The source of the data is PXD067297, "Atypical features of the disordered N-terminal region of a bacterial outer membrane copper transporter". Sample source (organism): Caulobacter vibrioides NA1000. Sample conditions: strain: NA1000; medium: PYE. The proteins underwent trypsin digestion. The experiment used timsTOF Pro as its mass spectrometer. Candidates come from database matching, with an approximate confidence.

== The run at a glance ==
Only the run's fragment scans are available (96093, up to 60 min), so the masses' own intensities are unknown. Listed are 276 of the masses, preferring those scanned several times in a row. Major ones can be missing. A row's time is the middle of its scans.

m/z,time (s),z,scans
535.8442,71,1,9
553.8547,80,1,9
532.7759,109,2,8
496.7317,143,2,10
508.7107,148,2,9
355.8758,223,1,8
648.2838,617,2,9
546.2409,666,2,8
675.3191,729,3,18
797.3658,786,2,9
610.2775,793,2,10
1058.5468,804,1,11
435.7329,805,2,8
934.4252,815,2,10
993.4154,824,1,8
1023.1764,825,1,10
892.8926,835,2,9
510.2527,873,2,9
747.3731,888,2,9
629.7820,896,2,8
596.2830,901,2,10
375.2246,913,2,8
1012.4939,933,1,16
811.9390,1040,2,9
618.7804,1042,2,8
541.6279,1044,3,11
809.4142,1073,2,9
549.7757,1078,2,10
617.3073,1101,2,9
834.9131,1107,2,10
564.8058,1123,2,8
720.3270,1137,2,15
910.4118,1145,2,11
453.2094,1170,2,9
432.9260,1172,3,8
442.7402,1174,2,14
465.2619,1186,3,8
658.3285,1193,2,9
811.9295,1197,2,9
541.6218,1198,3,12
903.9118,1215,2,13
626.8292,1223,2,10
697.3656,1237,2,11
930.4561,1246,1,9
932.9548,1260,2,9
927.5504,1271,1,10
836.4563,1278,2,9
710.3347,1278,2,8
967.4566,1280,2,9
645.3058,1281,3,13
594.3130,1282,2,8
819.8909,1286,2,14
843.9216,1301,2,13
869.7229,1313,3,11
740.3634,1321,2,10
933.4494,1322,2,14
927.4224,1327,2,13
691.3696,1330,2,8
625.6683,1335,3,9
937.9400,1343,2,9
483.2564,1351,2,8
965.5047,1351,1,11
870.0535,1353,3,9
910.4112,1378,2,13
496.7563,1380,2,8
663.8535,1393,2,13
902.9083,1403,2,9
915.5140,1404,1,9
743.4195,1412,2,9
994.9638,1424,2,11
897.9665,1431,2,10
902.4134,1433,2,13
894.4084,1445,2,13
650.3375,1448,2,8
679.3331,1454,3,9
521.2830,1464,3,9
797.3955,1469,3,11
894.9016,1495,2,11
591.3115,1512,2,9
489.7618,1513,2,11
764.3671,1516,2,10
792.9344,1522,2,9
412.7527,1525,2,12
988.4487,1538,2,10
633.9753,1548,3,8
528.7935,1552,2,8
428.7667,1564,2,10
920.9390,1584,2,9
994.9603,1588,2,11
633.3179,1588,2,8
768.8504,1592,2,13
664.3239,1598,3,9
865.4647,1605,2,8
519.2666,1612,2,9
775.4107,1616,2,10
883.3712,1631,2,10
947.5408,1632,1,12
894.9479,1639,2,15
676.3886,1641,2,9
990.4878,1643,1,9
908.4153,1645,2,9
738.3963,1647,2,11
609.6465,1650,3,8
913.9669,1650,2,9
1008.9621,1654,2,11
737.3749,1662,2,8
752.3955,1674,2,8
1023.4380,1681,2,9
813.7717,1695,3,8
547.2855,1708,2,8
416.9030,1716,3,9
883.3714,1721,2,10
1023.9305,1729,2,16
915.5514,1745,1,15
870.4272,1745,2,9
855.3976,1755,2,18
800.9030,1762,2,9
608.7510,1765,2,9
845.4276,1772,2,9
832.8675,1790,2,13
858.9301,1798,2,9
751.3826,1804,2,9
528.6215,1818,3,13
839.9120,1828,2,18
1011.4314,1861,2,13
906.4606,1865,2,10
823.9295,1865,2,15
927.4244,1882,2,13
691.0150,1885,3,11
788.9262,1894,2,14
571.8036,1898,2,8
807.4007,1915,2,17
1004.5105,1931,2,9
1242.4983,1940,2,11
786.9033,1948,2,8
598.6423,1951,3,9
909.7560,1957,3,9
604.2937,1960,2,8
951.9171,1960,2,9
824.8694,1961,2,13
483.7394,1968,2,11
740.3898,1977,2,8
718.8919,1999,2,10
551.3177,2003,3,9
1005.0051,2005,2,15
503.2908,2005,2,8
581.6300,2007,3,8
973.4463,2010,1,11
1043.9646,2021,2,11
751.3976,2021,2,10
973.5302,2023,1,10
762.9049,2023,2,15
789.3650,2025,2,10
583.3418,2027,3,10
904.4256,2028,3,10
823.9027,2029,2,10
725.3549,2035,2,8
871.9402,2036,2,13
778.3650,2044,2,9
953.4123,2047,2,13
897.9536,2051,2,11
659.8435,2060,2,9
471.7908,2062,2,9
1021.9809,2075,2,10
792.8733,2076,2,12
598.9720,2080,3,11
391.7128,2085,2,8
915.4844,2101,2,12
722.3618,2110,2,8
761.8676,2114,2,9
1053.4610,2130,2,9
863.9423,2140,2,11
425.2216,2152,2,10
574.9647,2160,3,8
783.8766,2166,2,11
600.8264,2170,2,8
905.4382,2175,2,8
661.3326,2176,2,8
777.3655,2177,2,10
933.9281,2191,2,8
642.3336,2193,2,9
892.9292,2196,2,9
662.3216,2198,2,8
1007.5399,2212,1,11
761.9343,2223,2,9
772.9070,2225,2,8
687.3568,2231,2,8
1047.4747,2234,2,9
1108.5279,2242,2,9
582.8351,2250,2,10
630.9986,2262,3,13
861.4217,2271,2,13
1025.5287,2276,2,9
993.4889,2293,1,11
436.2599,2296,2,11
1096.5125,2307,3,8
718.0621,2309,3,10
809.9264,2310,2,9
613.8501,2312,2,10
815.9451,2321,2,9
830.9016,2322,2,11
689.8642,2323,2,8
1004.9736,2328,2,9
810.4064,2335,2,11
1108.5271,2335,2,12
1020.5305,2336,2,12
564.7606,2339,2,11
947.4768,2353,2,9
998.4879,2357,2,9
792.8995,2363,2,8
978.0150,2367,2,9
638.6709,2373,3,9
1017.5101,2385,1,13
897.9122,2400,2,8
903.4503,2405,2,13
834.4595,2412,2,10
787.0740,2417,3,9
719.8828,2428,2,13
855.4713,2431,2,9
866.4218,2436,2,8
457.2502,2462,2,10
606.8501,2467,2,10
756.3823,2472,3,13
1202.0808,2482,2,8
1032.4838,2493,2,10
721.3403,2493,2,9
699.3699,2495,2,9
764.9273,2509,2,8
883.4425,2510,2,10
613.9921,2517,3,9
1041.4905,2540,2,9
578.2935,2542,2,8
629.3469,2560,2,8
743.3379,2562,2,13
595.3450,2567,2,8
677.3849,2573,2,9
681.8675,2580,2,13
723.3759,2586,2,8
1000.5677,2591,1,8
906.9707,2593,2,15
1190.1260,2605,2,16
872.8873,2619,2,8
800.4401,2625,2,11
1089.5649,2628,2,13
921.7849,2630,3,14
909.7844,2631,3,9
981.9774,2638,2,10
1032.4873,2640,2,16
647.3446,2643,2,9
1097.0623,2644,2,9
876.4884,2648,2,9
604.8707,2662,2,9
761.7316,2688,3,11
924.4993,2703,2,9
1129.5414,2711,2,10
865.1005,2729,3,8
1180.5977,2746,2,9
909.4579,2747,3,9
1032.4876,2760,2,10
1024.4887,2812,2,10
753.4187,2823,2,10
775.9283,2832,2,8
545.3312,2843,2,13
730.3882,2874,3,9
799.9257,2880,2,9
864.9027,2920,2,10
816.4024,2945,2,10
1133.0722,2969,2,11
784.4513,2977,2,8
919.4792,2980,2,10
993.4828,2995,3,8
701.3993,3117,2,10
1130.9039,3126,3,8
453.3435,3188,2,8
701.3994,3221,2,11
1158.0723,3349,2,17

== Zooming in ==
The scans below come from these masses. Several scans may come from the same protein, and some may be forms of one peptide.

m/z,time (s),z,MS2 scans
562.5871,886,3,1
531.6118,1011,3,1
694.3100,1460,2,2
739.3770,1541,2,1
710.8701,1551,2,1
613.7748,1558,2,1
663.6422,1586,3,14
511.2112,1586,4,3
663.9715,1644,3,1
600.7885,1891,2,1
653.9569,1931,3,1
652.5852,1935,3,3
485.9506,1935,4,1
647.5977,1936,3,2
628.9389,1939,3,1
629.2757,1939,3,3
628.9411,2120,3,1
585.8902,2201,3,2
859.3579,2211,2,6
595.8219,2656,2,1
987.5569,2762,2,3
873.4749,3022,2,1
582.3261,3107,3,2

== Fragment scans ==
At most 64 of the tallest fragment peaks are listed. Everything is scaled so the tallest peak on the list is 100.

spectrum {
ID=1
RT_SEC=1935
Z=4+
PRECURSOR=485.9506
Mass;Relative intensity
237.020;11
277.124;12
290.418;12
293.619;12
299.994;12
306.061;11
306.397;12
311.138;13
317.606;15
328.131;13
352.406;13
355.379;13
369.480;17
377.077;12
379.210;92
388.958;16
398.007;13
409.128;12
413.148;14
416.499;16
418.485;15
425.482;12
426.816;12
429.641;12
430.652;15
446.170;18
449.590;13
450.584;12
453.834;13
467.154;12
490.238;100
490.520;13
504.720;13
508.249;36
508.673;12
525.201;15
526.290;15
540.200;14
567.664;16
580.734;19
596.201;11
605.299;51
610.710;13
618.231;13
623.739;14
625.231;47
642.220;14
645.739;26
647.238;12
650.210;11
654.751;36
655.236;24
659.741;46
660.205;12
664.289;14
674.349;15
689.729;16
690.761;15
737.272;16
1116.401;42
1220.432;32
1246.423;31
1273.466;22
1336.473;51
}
ID: GKNDFDGFNTDSPEFGR + a potassium ion in place of a proton (+37.956 Da) (site open) - 0.40
Protein: Vitamin B12 receptor (CCNA_01826, A0A0H3C7I0), if the peptide is right
Peak identities: 379.210 = y3; 490.238 = y4-H2O; 508.249 = y4; 605.299 = y5; 623.739 = y11-H2O++; 625.231 = b11++; 659.741 = b12-H2O++; 1336.473 = b12

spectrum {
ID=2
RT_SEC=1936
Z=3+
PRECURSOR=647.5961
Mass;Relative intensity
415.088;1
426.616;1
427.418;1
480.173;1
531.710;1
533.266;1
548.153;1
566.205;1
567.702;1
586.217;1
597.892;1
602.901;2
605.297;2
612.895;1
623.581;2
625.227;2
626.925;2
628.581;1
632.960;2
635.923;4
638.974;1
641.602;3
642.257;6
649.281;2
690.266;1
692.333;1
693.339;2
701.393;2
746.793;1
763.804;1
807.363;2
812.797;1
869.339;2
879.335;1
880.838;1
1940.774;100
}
ID: GKNDFDGFNTDSPEFGR and a calcium ion in place of two protons (+37.947 Da), position not fixed by the fragments - 0.40
Protein: Vitamin B12 receptor (CCNA_01826, A0A0H3C7I0), if the peptide is right
Peak identities: 567.702 = b10++; 605.297 = y5; 625.227 = b11++; 641.602 = precursor-H2O+++; 690.266 = y12++; 692.333 = y6; 763.804 = y13++; 807.363 = y7; 812.797 = y14-NH3++; 869.339 = y15-H2O++; 1940.774 = precursor

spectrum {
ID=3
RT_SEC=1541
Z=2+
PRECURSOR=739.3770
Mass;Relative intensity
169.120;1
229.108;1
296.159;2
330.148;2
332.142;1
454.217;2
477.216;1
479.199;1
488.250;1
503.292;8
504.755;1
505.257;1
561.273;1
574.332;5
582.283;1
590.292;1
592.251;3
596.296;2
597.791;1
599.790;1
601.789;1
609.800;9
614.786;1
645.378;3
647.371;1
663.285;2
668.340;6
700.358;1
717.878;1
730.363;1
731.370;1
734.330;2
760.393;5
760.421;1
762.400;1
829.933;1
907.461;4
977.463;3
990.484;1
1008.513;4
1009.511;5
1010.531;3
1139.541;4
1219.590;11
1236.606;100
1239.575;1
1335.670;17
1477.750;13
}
ID: AAVPMTFDAAGK[+57.0215]NK - 0.70
Protein: Vitamin B12 receptor (CCNA_01826, A0A0H3C7I0), if the peptide is right
Peak identities: 330.148 = int(PMT); 477.216 = int(PMTF); 503.292 = y4; 504.755 = y9++; 505.257 = y9++ M+1; 561.273 = y10-H2O++; 574.332 = y5; 609.800 = y11-H2O++; 645.378 = y6; 668.340 = y12++; 700.358 = b7-H2O; 730.363 = precursor-H2O++; 760.393 = y7; 907.461 = y8; 990.484 = y9-H2O; 1008.513 = y9; 1009.511 = y9 M+1; 1139.541 = y10; 1219.590 = y11-NH3; 1236.606 = y11; 1335.670 = y12; 1477.750 = precursor

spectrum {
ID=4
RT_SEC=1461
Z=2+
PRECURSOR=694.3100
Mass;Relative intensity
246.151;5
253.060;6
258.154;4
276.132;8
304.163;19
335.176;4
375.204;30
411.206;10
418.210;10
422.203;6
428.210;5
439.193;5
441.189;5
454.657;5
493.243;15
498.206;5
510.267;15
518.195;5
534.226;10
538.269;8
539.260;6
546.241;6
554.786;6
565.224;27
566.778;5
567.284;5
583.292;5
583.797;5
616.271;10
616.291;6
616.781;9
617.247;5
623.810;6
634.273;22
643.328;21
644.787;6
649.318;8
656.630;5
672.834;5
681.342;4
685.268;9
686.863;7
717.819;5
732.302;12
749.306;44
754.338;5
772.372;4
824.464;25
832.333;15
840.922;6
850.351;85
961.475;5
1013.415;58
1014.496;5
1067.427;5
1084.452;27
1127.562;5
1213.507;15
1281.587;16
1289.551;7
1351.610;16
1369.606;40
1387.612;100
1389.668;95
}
ID: VGFAYTDTDREN - 0.99
Protein: Vitamin B12 receptor (CCNA_01826, A0A0H3C7I0)
Peak identities: 276.132 = int(GFA); 304.163 = b3; 375.204 = b4; 418.210 = y3; 498.206 = y8-H2O++; 510.267 = a5; 534.226 = y9-NH3++; 538.269 = b5; 616.271 = y10++; 617.247 = y5-NH3; 634.273 = y5; 644.787 = y11++; 749.306 = y6; 754.338 = b7; 832.333 = y7-H2O; 850.351 = y7; 1013.415 = y8; 1067.427 = y9-NH3; 1084.452 = y9; 1213.507 = y10-H2O; 1387.612 = precursor

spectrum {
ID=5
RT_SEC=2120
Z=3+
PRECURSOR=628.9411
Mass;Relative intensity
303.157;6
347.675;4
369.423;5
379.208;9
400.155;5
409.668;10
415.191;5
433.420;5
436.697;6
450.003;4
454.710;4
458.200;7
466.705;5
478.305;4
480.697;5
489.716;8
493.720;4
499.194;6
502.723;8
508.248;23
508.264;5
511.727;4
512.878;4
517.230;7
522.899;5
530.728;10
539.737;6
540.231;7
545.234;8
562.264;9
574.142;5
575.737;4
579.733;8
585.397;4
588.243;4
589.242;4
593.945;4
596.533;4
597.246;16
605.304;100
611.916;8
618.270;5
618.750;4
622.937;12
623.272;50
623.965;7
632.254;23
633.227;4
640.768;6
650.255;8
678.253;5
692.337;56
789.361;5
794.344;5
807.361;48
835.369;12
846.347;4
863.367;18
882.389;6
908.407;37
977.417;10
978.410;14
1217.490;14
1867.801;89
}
ID: GKNDFD[-18.0106]GFNTDSPEFGR - 0.85
Protein: Vitamin B12 receptor (CCNA_01826, A0A0H3C7I0)
Peak identities: 303.157 = y5++; 379.208 = y3; 415.191 = b4; 454.710 = y8++; 480.697 = b9-NH3++; 502.723 = y9-H2O++; 508.248 = y4; 511.727 = y9++; 530.728 = b10-H2O++; 539.737 = b10++; 545.234 = b5-NH3; 562.264 = b5; 588.243 = b11-H2O++; 597.246 = b11++; 605.304 = y5; 622.937 = precursor-H2O+++; 623.272 = precursor-NH3+++; 632.254 = b12-NH3++; 640.768 = b12++; 692.337 = y6; 789.361 = y7-H2O; 807.361 = y7; 835.369 = a8; 846.347 = b8-NH3; 863.367 = b8; 908.407 = y8; 977.417 = b9

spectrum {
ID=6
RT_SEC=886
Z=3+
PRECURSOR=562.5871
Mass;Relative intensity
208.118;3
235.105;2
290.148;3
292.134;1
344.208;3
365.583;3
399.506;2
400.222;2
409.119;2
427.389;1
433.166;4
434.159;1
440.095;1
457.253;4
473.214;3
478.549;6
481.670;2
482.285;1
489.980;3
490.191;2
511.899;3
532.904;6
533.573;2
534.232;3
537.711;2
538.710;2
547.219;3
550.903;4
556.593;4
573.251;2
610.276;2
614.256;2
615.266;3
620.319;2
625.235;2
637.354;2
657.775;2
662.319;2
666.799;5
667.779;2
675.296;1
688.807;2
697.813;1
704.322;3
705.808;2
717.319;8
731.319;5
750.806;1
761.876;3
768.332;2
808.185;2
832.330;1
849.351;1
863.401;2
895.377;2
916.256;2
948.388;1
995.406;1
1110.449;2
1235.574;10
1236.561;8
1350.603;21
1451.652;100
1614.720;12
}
ID: AYTDTDRENYNPAR - 0.95
Protein: Vitamin B12 receptor (CCNA_01826, A0A0H3C7I0)
Peak identities: 235.105 = b2; 433.166 = b4-H2O; 457.253 = y4; 556.593 = precursor-H2O+++; 615.266 = b10++; 620.319 = y5; 666.799 = y11-H2O++; 863.401 = y7; 1235.574 = y10; 1350.603 = y11; 1451.652 = y12; 1614.720 = y13

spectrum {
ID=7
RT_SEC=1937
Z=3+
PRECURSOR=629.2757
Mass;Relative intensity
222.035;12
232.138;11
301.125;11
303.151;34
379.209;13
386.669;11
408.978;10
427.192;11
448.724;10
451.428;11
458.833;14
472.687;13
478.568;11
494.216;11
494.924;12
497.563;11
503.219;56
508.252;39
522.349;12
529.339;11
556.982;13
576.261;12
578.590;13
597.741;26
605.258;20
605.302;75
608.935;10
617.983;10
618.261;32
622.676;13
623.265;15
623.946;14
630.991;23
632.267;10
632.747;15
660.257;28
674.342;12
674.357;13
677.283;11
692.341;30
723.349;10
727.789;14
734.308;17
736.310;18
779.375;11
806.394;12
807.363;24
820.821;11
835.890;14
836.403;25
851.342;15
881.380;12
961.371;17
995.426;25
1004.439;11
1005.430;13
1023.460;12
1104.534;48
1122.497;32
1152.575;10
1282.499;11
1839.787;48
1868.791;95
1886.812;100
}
ID: GKNDFDGFN[-17.0265]TDSPEFGR - 0.35
Protein: Vitamin B12 receptor (CCNA_01826, A0A0H3C7I0), if the peptide is right
Peak identities: 232.138 = y2; 303.151 = y5++; 379.209 = y3; 494.216 = y9-H2O++; 503.219 = y9++; 508.252 = y4; 597.741 = b11++; 605.258 = y11++; 605.302 = y5; 623.265 = precursor-H2O+++; 632.747 = b12-NH3++; 660.257 = b6-NH3; 677.283 = b6; 692.341 = y6; 727.789 = y13-NH3++; 734.308 = b7; 736.310 = y13++; 807.363 = y7; 881.380 = b8; 961.371 = b9-NH3; 1005.430 = y9

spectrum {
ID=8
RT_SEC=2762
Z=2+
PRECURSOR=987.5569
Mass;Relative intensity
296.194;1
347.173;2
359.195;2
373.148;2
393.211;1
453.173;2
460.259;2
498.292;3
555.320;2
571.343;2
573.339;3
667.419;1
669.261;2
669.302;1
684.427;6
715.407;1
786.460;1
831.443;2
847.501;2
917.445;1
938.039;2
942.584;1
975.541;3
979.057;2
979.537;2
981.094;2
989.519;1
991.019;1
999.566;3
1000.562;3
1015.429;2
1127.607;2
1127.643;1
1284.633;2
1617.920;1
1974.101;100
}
ID: TKELVIYQGLNAALLDGR - 0.99
Protein: Vitamin B12 receptor (CCNA_01826, A0A0H3C7I0)
Peak identities: 347.173 = y3; 359.195 = b3; 460.259 = y4; 555.320 = y5-H2O; 571.343 = b5; 573.339 = y5; 667.419 = b6-NH3; 684.427 = b6; 715.407 = y7; 847.501 = b7; 975.541 = b8; 979.057 = precursor-NH3++; 999.566 = y10; 1000.562 = y10 M+1; 1127.607 = y11; 1127.643 = b10-H2O; 1974.101 = precursor

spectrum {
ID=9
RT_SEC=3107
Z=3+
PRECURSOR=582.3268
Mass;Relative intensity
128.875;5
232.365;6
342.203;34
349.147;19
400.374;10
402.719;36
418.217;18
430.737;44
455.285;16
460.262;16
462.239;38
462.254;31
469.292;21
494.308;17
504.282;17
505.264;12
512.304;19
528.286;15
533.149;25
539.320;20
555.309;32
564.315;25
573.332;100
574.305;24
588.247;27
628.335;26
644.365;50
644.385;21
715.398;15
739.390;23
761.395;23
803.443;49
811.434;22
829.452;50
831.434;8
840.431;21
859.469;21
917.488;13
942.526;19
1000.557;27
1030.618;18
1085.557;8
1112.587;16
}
Against scan 8, this peptide measures about 229.14 Da lighter. The peaks in common include that scan's y5 and y7. Shifted by that mass: scan 8's b5 to 342.203 (b3 here), b6 to 455.285 (b4 here).
ID: ELVIYQGLNAALLDGR - 0.99
Protein: Vitamin B12 receptor (CCNA_01826, A0A0H3C7I0)
Peak identities: 342.203 = b3; 349.147 = int(YQG); 455.285 = b4; 504.282 = int(VIYQ); 555.309 = y11-H2O++; 564.315 = y11++; 573.332 = y5; 644.365 = y6; 715.398 = y7; 803.443 = b7; 811.434 = y8-H2O; 829.452 = y8; 942.526 = y9

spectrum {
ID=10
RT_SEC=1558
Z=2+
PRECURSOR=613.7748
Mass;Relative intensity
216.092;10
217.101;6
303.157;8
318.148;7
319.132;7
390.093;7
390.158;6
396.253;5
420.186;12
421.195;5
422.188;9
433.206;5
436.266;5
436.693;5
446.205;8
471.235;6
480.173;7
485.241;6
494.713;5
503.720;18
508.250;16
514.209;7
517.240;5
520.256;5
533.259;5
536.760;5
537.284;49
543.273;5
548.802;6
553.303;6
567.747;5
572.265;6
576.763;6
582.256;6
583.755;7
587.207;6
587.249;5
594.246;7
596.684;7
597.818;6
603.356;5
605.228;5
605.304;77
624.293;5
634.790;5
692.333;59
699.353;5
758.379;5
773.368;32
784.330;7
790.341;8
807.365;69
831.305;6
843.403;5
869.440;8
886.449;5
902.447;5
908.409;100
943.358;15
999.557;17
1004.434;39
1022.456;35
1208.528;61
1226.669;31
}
Against scan 5, this peptide measures about 658.27 Da lighter. The peaks in common include that scan's y4, y5, y5++, y6, y7 and y8.
ID: GFNTDSPEFGR - 0.99
Protein: Vitamin B12 receptor (CCNA_01826, A0A0H3C7I0)
Peak identities: 303.157 = y5++; 420.186 = b4; 508.250 = y4; 576.763 = y10-NH3++; 605.228 = b6-NH3; 605.304 = y5; 692.333 = y6; 790.341 = y7-NH3; 807.365 = y7; 831.305 = b8-NH3; 908.409 = y8; 1004.434 = y9-H2O; 1022.456 = y9

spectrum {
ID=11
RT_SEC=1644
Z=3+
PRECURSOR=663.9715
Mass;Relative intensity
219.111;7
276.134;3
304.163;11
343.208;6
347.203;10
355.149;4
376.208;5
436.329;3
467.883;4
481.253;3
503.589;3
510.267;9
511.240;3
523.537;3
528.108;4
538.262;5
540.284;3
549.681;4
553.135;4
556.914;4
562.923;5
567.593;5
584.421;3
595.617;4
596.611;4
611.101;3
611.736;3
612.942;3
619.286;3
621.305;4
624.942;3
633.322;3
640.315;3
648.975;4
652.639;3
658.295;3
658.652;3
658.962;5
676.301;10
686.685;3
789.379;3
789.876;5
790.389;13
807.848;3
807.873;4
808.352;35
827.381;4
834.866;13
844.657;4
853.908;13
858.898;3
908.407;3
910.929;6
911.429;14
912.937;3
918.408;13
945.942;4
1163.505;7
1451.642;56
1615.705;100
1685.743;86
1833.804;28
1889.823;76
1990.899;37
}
ID: no confident match

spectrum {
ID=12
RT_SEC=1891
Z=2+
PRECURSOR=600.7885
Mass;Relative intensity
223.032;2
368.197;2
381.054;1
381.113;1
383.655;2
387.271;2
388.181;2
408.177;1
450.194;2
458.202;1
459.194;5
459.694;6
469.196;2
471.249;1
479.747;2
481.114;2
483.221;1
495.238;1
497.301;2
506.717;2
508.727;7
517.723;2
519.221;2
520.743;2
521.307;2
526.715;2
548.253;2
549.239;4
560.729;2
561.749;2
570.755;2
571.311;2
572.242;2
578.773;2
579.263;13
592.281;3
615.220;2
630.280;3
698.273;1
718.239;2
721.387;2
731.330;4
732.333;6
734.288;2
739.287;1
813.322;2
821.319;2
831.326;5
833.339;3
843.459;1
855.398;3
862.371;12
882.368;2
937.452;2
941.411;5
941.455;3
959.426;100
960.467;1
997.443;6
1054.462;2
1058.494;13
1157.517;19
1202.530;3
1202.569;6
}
ID: AAVPMTFDAAGK with a sodium ion in place of a proton (+21.982 Da) (unlocalised) - 0.90
Protein: Vitamin B12 receptor (CCNA_01826, A0A0H3C7I0)
Peak identities: 483.221 = y5; 520.743 = y10-H2O++; 592.281 = precursor-NH3++; 630.280 = y6; 731.330 = y7; 862.371 = y8; 941.411 = y9-H2O; 959.426 = y9; 997.443 = b10; 1054.462 = b11; 1058.494 = y10

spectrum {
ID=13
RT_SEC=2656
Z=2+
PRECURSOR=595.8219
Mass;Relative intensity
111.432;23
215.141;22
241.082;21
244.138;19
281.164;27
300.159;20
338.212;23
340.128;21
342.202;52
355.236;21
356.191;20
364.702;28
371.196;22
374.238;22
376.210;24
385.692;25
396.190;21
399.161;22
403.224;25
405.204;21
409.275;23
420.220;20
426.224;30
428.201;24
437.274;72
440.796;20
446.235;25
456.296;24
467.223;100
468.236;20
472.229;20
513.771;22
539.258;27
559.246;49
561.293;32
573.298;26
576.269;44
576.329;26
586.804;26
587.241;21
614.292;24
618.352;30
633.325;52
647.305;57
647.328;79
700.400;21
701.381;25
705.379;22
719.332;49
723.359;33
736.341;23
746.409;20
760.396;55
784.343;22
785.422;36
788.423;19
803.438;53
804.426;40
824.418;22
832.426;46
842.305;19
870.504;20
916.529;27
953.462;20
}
ID: ELVIYQGLNAA - 0.98
Protein: Vitamin B12 receptor (CCNA_01826, A0A0H3C7I0)
Peak identities: 215.141 = a2; 342.202 = b3; 356.191 = int(GLNA); 371.196 = y4-NH3; 437.274 = b4-H2O; 573.298 = y6; 618.352 = b5; 719.332 = y7-NH3; 746.409 = b6; 785.422 = b7-H2O; 803.438 = b7; 832.426 = y8-NH3; 916.529 = b8

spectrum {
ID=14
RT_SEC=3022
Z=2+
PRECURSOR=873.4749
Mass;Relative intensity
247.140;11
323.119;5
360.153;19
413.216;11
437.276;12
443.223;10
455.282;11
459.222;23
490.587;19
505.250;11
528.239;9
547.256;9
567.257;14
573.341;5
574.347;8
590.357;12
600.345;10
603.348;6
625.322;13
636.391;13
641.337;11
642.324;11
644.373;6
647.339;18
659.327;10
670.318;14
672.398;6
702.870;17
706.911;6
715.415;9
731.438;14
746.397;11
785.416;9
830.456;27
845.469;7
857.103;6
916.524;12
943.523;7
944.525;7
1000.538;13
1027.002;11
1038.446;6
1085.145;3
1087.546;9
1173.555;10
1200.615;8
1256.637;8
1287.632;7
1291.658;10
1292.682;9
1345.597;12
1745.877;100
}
Relative to scan 9, this peptide measures about 0.98 Da heavier. Shared peaks include scan 9's b4, y5, y6 and y7. Shifted by that mass: that scan's y9 to 943.523.
ID: ELVIYQGLN[+0.9840]AALLDGR - 0.98
Protein: Vitamin B12 receptor (CCNA_01826, A0A0H3C7I0)
Peak identities: 437.276 = b4-H2O; 443.223 = y4-NH3; 455.282 = b4; 573.341 = y5; 600.345 = b5-H2O; 644.373 = y6; 702.870 = y13++; 715.415 = y7; 746.397 = b6; 785.416 = b7-H2O; 916.524 = b8; 943.523 = y9; 944.525 = y9 M+1; 1000.538 = y10; 1291.658 = y12

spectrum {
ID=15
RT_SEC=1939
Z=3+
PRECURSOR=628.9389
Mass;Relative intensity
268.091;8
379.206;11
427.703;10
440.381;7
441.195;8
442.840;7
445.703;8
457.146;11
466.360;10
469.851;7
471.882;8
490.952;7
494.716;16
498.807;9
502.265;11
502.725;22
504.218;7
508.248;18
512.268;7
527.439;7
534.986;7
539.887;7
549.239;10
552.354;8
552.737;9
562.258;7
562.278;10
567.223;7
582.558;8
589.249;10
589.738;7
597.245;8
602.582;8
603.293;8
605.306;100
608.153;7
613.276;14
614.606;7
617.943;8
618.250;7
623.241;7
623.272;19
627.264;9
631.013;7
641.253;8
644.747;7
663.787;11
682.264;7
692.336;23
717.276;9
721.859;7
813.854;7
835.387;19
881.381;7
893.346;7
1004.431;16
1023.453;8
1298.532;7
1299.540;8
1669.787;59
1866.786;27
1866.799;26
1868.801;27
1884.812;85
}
ID: GKNDFDGFNT[-18.0106]DSPEFGR - 0.20; alternatively GKNDFDGFNTD[-18.0106]SPEFGR - 0.15
Protein: Vitamin B12 receptor (CCNA_01826, A0A0H3C7I0), if the peptide is right
Peak identities for the leading candidate: 379.206 = y3; 441.195 = b8++; 445.703 = y8++; 502.725 = y9++; 508.248 = y4; 562.258 = b5; 597.245 = b11++; 605.306 = y5; 623.272 = precursor-NH3+++; 692.336 = y6; 717.276 = b7-NH3; 881.381 = b8; 1004.431 = y9; 1884.812 = precursor

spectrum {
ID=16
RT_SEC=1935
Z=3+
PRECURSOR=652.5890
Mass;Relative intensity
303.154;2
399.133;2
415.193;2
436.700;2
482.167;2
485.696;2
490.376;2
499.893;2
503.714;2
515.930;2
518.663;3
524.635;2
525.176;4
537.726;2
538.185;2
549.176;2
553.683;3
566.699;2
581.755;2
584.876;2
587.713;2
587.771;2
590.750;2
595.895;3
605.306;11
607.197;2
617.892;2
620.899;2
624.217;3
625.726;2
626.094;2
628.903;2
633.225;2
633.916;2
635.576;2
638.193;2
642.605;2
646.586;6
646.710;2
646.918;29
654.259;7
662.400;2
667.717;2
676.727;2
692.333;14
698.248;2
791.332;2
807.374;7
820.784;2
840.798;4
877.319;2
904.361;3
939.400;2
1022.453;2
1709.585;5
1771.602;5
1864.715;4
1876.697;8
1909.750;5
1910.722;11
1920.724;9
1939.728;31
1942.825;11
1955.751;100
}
ID: GKNDFDGFNTDSPEFGR with an iron(III) ion in place of three protons (+52.911 Da); the site is not settled - 0.40
Protein: Vitamin B12 receptor (CCNA_01826, A0A0H3C7I0), if the peptide is right
Peak identities: 303.154 = y5++; 415.193 = b4; 605.306 = y5; 646.586 = precursor-H2O+++; 646.918 = precursor-NH3+++; 667.717 = b12-NH3++; 692.333 = y6; 807.374 = y7; 1022.453 = y9

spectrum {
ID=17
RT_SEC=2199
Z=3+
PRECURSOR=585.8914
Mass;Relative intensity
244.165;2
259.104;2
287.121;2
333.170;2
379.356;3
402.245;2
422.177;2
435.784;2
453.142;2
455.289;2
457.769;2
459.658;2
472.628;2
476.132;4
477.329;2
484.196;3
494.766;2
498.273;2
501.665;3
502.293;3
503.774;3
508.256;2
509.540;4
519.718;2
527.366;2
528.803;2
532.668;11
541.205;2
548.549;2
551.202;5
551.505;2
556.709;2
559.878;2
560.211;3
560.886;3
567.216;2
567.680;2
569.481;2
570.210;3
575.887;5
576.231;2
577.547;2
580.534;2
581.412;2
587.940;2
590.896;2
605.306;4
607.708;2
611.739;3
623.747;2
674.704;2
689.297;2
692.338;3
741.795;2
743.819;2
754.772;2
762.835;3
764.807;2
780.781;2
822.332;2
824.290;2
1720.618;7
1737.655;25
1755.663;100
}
ID: NDFDGFNTDSPEFGR plus a calcium ion in place of two protons (+37.947 Da), site not determined - 0.40
Protein: Vitamin B12 receptor (CCNA_01826, A0A0H3C7I0), if the peptide is right
Peak identities: 508.256 = y4; 605.306 = y5; 623.747 = y11-H2O++; 692.338 = y6; 1755.663 = precursor

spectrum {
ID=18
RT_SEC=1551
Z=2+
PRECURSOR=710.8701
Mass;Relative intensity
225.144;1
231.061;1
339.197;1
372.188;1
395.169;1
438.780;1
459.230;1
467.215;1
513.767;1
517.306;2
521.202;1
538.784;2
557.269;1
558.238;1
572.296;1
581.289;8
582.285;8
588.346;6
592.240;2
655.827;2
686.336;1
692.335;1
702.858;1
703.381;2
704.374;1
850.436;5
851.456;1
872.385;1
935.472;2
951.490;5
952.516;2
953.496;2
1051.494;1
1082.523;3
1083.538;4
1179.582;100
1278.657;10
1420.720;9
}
Relative to scan 12, the neutral mass is about 220.16 Da heavier. Shifted by that mass: that scan's y5 to 703.381 (y7 here), y6 to 850.436 (y8 here), y7 to 951.490 (y9 here), y8 to 1082.523 (y10 here), y9 to 1179.582 (y11 here).
ID: AAVPMTFDAAGKNK - 0.99
Protein: Vitamin B12 receptor (CCNA_01826, A0A0H3C7I0)
Peak identities: 339.197 = b4; 517.306 = y5; 581.289 = y11-H2O++; 588.346 = y6; 592.240 = int(PMTFD); 686.336 = y7-NH3; 703.381 = y7; 850.436 = y8; 951.490 = y9; 1082.523 = y10; 1179.582 = y11; 1278.657 = y12; 1420.720 = precursor

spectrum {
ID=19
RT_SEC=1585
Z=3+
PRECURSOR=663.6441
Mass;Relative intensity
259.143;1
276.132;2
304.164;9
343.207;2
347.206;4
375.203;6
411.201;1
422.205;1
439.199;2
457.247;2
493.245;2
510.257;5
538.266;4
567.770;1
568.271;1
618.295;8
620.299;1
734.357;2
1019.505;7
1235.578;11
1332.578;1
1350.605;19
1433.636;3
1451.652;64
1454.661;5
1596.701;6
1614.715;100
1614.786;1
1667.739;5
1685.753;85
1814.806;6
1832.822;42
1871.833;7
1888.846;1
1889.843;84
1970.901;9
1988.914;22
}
Compared with scan 6, the neutral mass is about 303.17 Da heavier. The peaks in common include that scan's y4, y10, y11, y12 and y13. Moved by the same mass: that scan's b2 to 538.266 (b5 here).
ID: VGFAYTDTDRENYNPAR - 0.99
Protein: Vitamin B12 receptor (CCNA_01826, A0A0H3C7I0)
Peak identities: 304.164 = b3; 343.207 = y3; 347.206 = a4; 375.203 = b4; 439.199 = int(GFAY); 457.247 = y4; 510.257 = y8++; 538.266 = b5; 567.770 = y9++; 568.271 = y9++ M+1; 618.295 = y10++; 734.357 = y6; 1019.505 = y8; 1235.578 = y10; 1350.605 = y11; 1433.636 = y12-H2O; 1451.652 = y12; 1596.701 = y13-H2O; 1614.715 = y13; 1667.739 = y14-H2O; 1685.753 = y14; 1814.806 = b16; 1832.822 = y15; 1871.833 = y16-H2O; 1889.843 = y16; 1988.914 = precursor

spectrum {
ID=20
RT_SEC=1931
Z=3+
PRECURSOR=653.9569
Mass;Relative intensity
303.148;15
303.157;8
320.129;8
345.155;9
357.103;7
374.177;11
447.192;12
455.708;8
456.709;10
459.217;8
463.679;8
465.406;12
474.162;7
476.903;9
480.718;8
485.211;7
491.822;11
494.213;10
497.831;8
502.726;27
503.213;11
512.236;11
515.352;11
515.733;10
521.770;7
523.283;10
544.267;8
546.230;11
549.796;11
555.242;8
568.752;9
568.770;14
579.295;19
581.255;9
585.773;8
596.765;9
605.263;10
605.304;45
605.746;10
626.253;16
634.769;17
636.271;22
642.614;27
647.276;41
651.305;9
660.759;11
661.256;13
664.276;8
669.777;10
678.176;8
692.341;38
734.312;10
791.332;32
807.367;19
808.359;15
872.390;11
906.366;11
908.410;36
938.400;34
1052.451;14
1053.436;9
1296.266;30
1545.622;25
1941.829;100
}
ID: GK[+57.0215]NDFDGFNTDSPEFGR - 0.35
Protein: Vitamin B12 receptor (CCNA_01826, A0A0H3C7I0), if the peptide is right
Peak identities: 303.157 = y5++; 502.726 = y9-H2O++; 503.213 = y9-NH3++; 605.263 = y11-NH3++; 605.304 = y5; 626.253 = b11-NH3++; 634.769 = b11++; 669.777 = b12-NH3++; 692.341 = y6; 734.312 = b6; 791.332 = b7; 807.367 = y7; 908.410 = y8; 938.400 = b8; 1052.451 = b9

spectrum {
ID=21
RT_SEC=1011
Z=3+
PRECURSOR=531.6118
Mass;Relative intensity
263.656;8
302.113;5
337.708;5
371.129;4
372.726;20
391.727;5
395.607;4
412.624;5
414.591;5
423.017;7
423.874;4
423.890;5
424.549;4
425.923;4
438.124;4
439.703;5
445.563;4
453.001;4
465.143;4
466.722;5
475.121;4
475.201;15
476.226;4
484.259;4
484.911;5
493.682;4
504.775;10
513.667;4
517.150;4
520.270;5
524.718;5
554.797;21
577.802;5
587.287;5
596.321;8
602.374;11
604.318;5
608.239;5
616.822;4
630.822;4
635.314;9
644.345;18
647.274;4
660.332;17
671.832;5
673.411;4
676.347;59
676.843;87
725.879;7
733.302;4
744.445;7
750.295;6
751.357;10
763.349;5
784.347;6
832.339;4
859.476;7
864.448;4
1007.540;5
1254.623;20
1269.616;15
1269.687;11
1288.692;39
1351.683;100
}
ID: AAVPM[+15.9949]TFDAAGKNKR - 0.99
Protein: Vitamin B12 receptor (CCNA_01826, A0A0H3C7I0)
Peak identities: 372.726 = y7++; 587.287 = b6; 602.374 = y5; 608.239 = int(PM[+15.9949]TFD); 644.345 = y12-CH4SO++; 673.411 = y6; 676.347 = y12++; 676.843 = y12++ M+1; 725.879 = y13++; 744.445 = y7; 859.476 = y8; 1254.623 = y11; 1351.683 = y12

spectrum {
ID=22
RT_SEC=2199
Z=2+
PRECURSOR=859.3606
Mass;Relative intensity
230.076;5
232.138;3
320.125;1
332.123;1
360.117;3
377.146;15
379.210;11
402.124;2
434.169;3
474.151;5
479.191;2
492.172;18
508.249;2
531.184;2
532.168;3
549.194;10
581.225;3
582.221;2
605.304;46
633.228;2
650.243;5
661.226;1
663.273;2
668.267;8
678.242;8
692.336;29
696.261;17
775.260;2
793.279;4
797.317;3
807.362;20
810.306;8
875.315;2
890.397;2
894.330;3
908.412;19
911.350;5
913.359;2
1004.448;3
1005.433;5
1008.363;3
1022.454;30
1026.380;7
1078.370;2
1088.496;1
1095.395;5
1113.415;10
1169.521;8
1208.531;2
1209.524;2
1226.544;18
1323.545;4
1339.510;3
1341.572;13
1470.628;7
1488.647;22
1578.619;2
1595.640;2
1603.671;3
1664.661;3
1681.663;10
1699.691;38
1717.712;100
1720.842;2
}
Relative to scan 10, this peptide measures about 491.17 Da heavier. Recurring here: that scan's y4, y5, y6, y7, y8 and y9. Moved by the same mass: that scan's b4 to 911.350 (b8 here).
ID: NDFDGFNTDSPEFGR - 0.99
Protein: Vitamin B12 receptor (CCNA_01826, A0A0H3C7I0)
Peak identities: 230.076 = b2; 232.138 = y2; 320.125 = int(FDG); 360.117 = b3-NH3; 377.146 = b3; 379.210 = y3; 434.169 = int(DGFN); 492.172 = b4; 508.249 = y4; 531.184 = b5-H2O; 532.168 = b5-NH3; 549.194 = b5; 605.304 = y5; 668.267 = a6; 692.336 = y6; 696.261 = b6; 793.279 = b7-NH3; 807.362 = y7; 810.306 = b7; 890.397 = y8-H2O; 894.330 = b8-NH3; 908.412 = y8; 911.350 = b8; 1004.448 = y9-H2O; 1005.433 = y9-NH3; 1008.363 = b9-H2O; 1022.454 = y9; 1026.380 = b9; 1095.395 = b10-H2O; 1113.415 = b10; 1169.521 = y10; 1208.531 = y11-H2O; 1209.524 = y11-NH3; 1226.544 = y11; 1339.510 = b12; 1341.572 = y12; 1470.628 = y13-H2O; 1488.647 = y13; 1603.671 = y14; 1717.712 = precursor

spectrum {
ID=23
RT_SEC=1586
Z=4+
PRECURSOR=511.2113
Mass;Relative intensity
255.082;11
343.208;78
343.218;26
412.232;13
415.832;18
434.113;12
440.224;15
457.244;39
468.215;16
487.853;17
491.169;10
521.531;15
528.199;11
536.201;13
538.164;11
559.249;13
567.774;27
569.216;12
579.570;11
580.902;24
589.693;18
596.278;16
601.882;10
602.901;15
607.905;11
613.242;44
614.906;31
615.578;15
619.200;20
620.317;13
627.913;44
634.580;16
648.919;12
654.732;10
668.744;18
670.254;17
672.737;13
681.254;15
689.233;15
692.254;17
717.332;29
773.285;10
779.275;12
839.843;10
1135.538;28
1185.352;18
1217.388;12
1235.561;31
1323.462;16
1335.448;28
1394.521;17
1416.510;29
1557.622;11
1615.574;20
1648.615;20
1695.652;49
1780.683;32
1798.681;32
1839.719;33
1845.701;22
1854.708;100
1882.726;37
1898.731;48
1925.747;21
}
ID: VGFAYTDTDRENYNPAR + an iron(III) ion in place of three protons (+52.911 Da) (site open) - 0.40
Protein: Vitamin B12 receptor (CCNA_01826, A0A0H3C7I0), if the peptide is right
Peak identities: 343.208 = y3; 440.224 = y4-NH3; 457.244 = y4; 559.249 = y9-NH3++; 567.774 = y9++; 620.317 = y5; 654.732 = b11++; 717.332 = y6-NH3; 1235.561 = y10; 1925.747 = y16-NH3

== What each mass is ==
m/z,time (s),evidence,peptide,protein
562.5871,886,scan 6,AYTDTDRENYNPAR,Vitamin B12 receptor (A0A0H3C7I0)
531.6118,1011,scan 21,AAVPM[+15.9949]TFDAAGKNKR,Vitamin B12 receptor (A0A0H3C7I0)
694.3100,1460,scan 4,VGFAYTDTDREN,Vitamin B12 receptor (A0A0H3C7I0)
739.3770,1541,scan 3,AAVPMTFDAAGK[+57.0215]NK (uncertain),"Vitamin B12 receptor (A0A0H3C7I0), if the peptide is right"
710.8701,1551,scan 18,AAVPMTFDAAGKNK,Vitamin B12 receptor (A0A0H3C7I0)
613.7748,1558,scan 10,GFNTDSPEFGR,Vitamin B12 receptor (A0A0H3C7I0)
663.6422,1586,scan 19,VGFAYTDTDRENYNPAR,Vitamin B12 receptor (A0A0H3C7I0)
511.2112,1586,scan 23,"VGFAYTDTDRENYNPAR and an iron(III) ion in place of three protons (+52.911 Da), position not fixed by the fragments (only a guess)","Vitamin B12 receptor (A0A0H3C7I0), if the peptide is right"
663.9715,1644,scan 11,unlabelled,-
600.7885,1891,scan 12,AAVPMTFDAAGK + a sodium ion in place of a proton (+21.982 Da) (site open),Vitamin B12 receptor (A0A0H3C7I0)
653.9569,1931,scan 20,GK[+57.0215]NDFDGFNTDSPEFGR (only a guess),"Vitamin B12 receptor (A0A0H3C7I0), if the peptide is right"
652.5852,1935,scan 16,GKNDFDGFNTDSPEFGR + an iron(III) ion in place of three protons (+52.911 Da) (site open) (only a guess),"Vitamin B12 receptor (A0A0H3C7I0), if the peptide is right"
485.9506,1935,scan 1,GKNDFDGFNTDSPEFGR with a potassium ion in place of a proton (+37.956 Da); the site is not settled (only a guess),"Vitamin B12 receptor (A0A0H3C7I0), if the peptide is right"
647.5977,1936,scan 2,GKNDFDGFNTDSPEFGR with a calcium ion in place of two protons (+37.947 Da) (unlocalised) (only a guess),"Vitamin B12 receptor (A0A0H3C7I0), if the peptide is right"
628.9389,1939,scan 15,GKNDFDGFNT[-18.0106]DSPEFGR (only a guess),"Vitamin B12 receptor (A0A0H3C7I0), if the peptide is right"
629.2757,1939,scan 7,GKNDFDGFN[-17.0265]TDSPEFGR (only a guess),"Vitamin B12 receptor (A0A0H3C7I0), if the peptide is right"
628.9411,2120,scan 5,GKNDFD[-18.0106]GFNTDSPEFGR,Vitamin B12 receptor (A0A0H3C7I0)
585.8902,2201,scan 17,NDFDGFNTDSPEFGR with a calcium ion in place of two protons (+37.947 Da); the site is not settled (only a guess),"Vitamin B12 receptor (A0A0H3C7I0), if the peptide is right"
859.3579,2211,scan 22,NDFDGFNTDSPEFGR,Vitamin B12 receptor (A0A0H3C7I0)
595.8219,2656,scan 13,ELVIYQGLNAA,Vitamin B12 receptor (A0A0H3C7I0)
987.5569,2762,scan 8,TKELVIYQGLNAALLDGR,Vitamin B12 receptor (A0A0H3C7I0)
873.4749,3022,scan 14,ELVIYQGLN[+0.9840]AALLDGR,Vitamin B12 receptor (A0A0H3C7I0)
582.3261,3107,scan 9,ELVIYQGLNAALLDGR,Vitamin B12 receptor (A0A0H3C7I0)

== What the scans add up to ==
- Scans 4, 5, 6, 8, 9, 10, 12, 13, 14, 18, 19, 21 and 22: 12 peptides of Vitamin B12 receptor (CCNA_01826, A0A0H3C7I0). These scans cover residues 256-290 and 295-326 of its 650 residues. Scans 1, 2, 3, 7, 15, 16, 17, 20 and 23 may belong here too.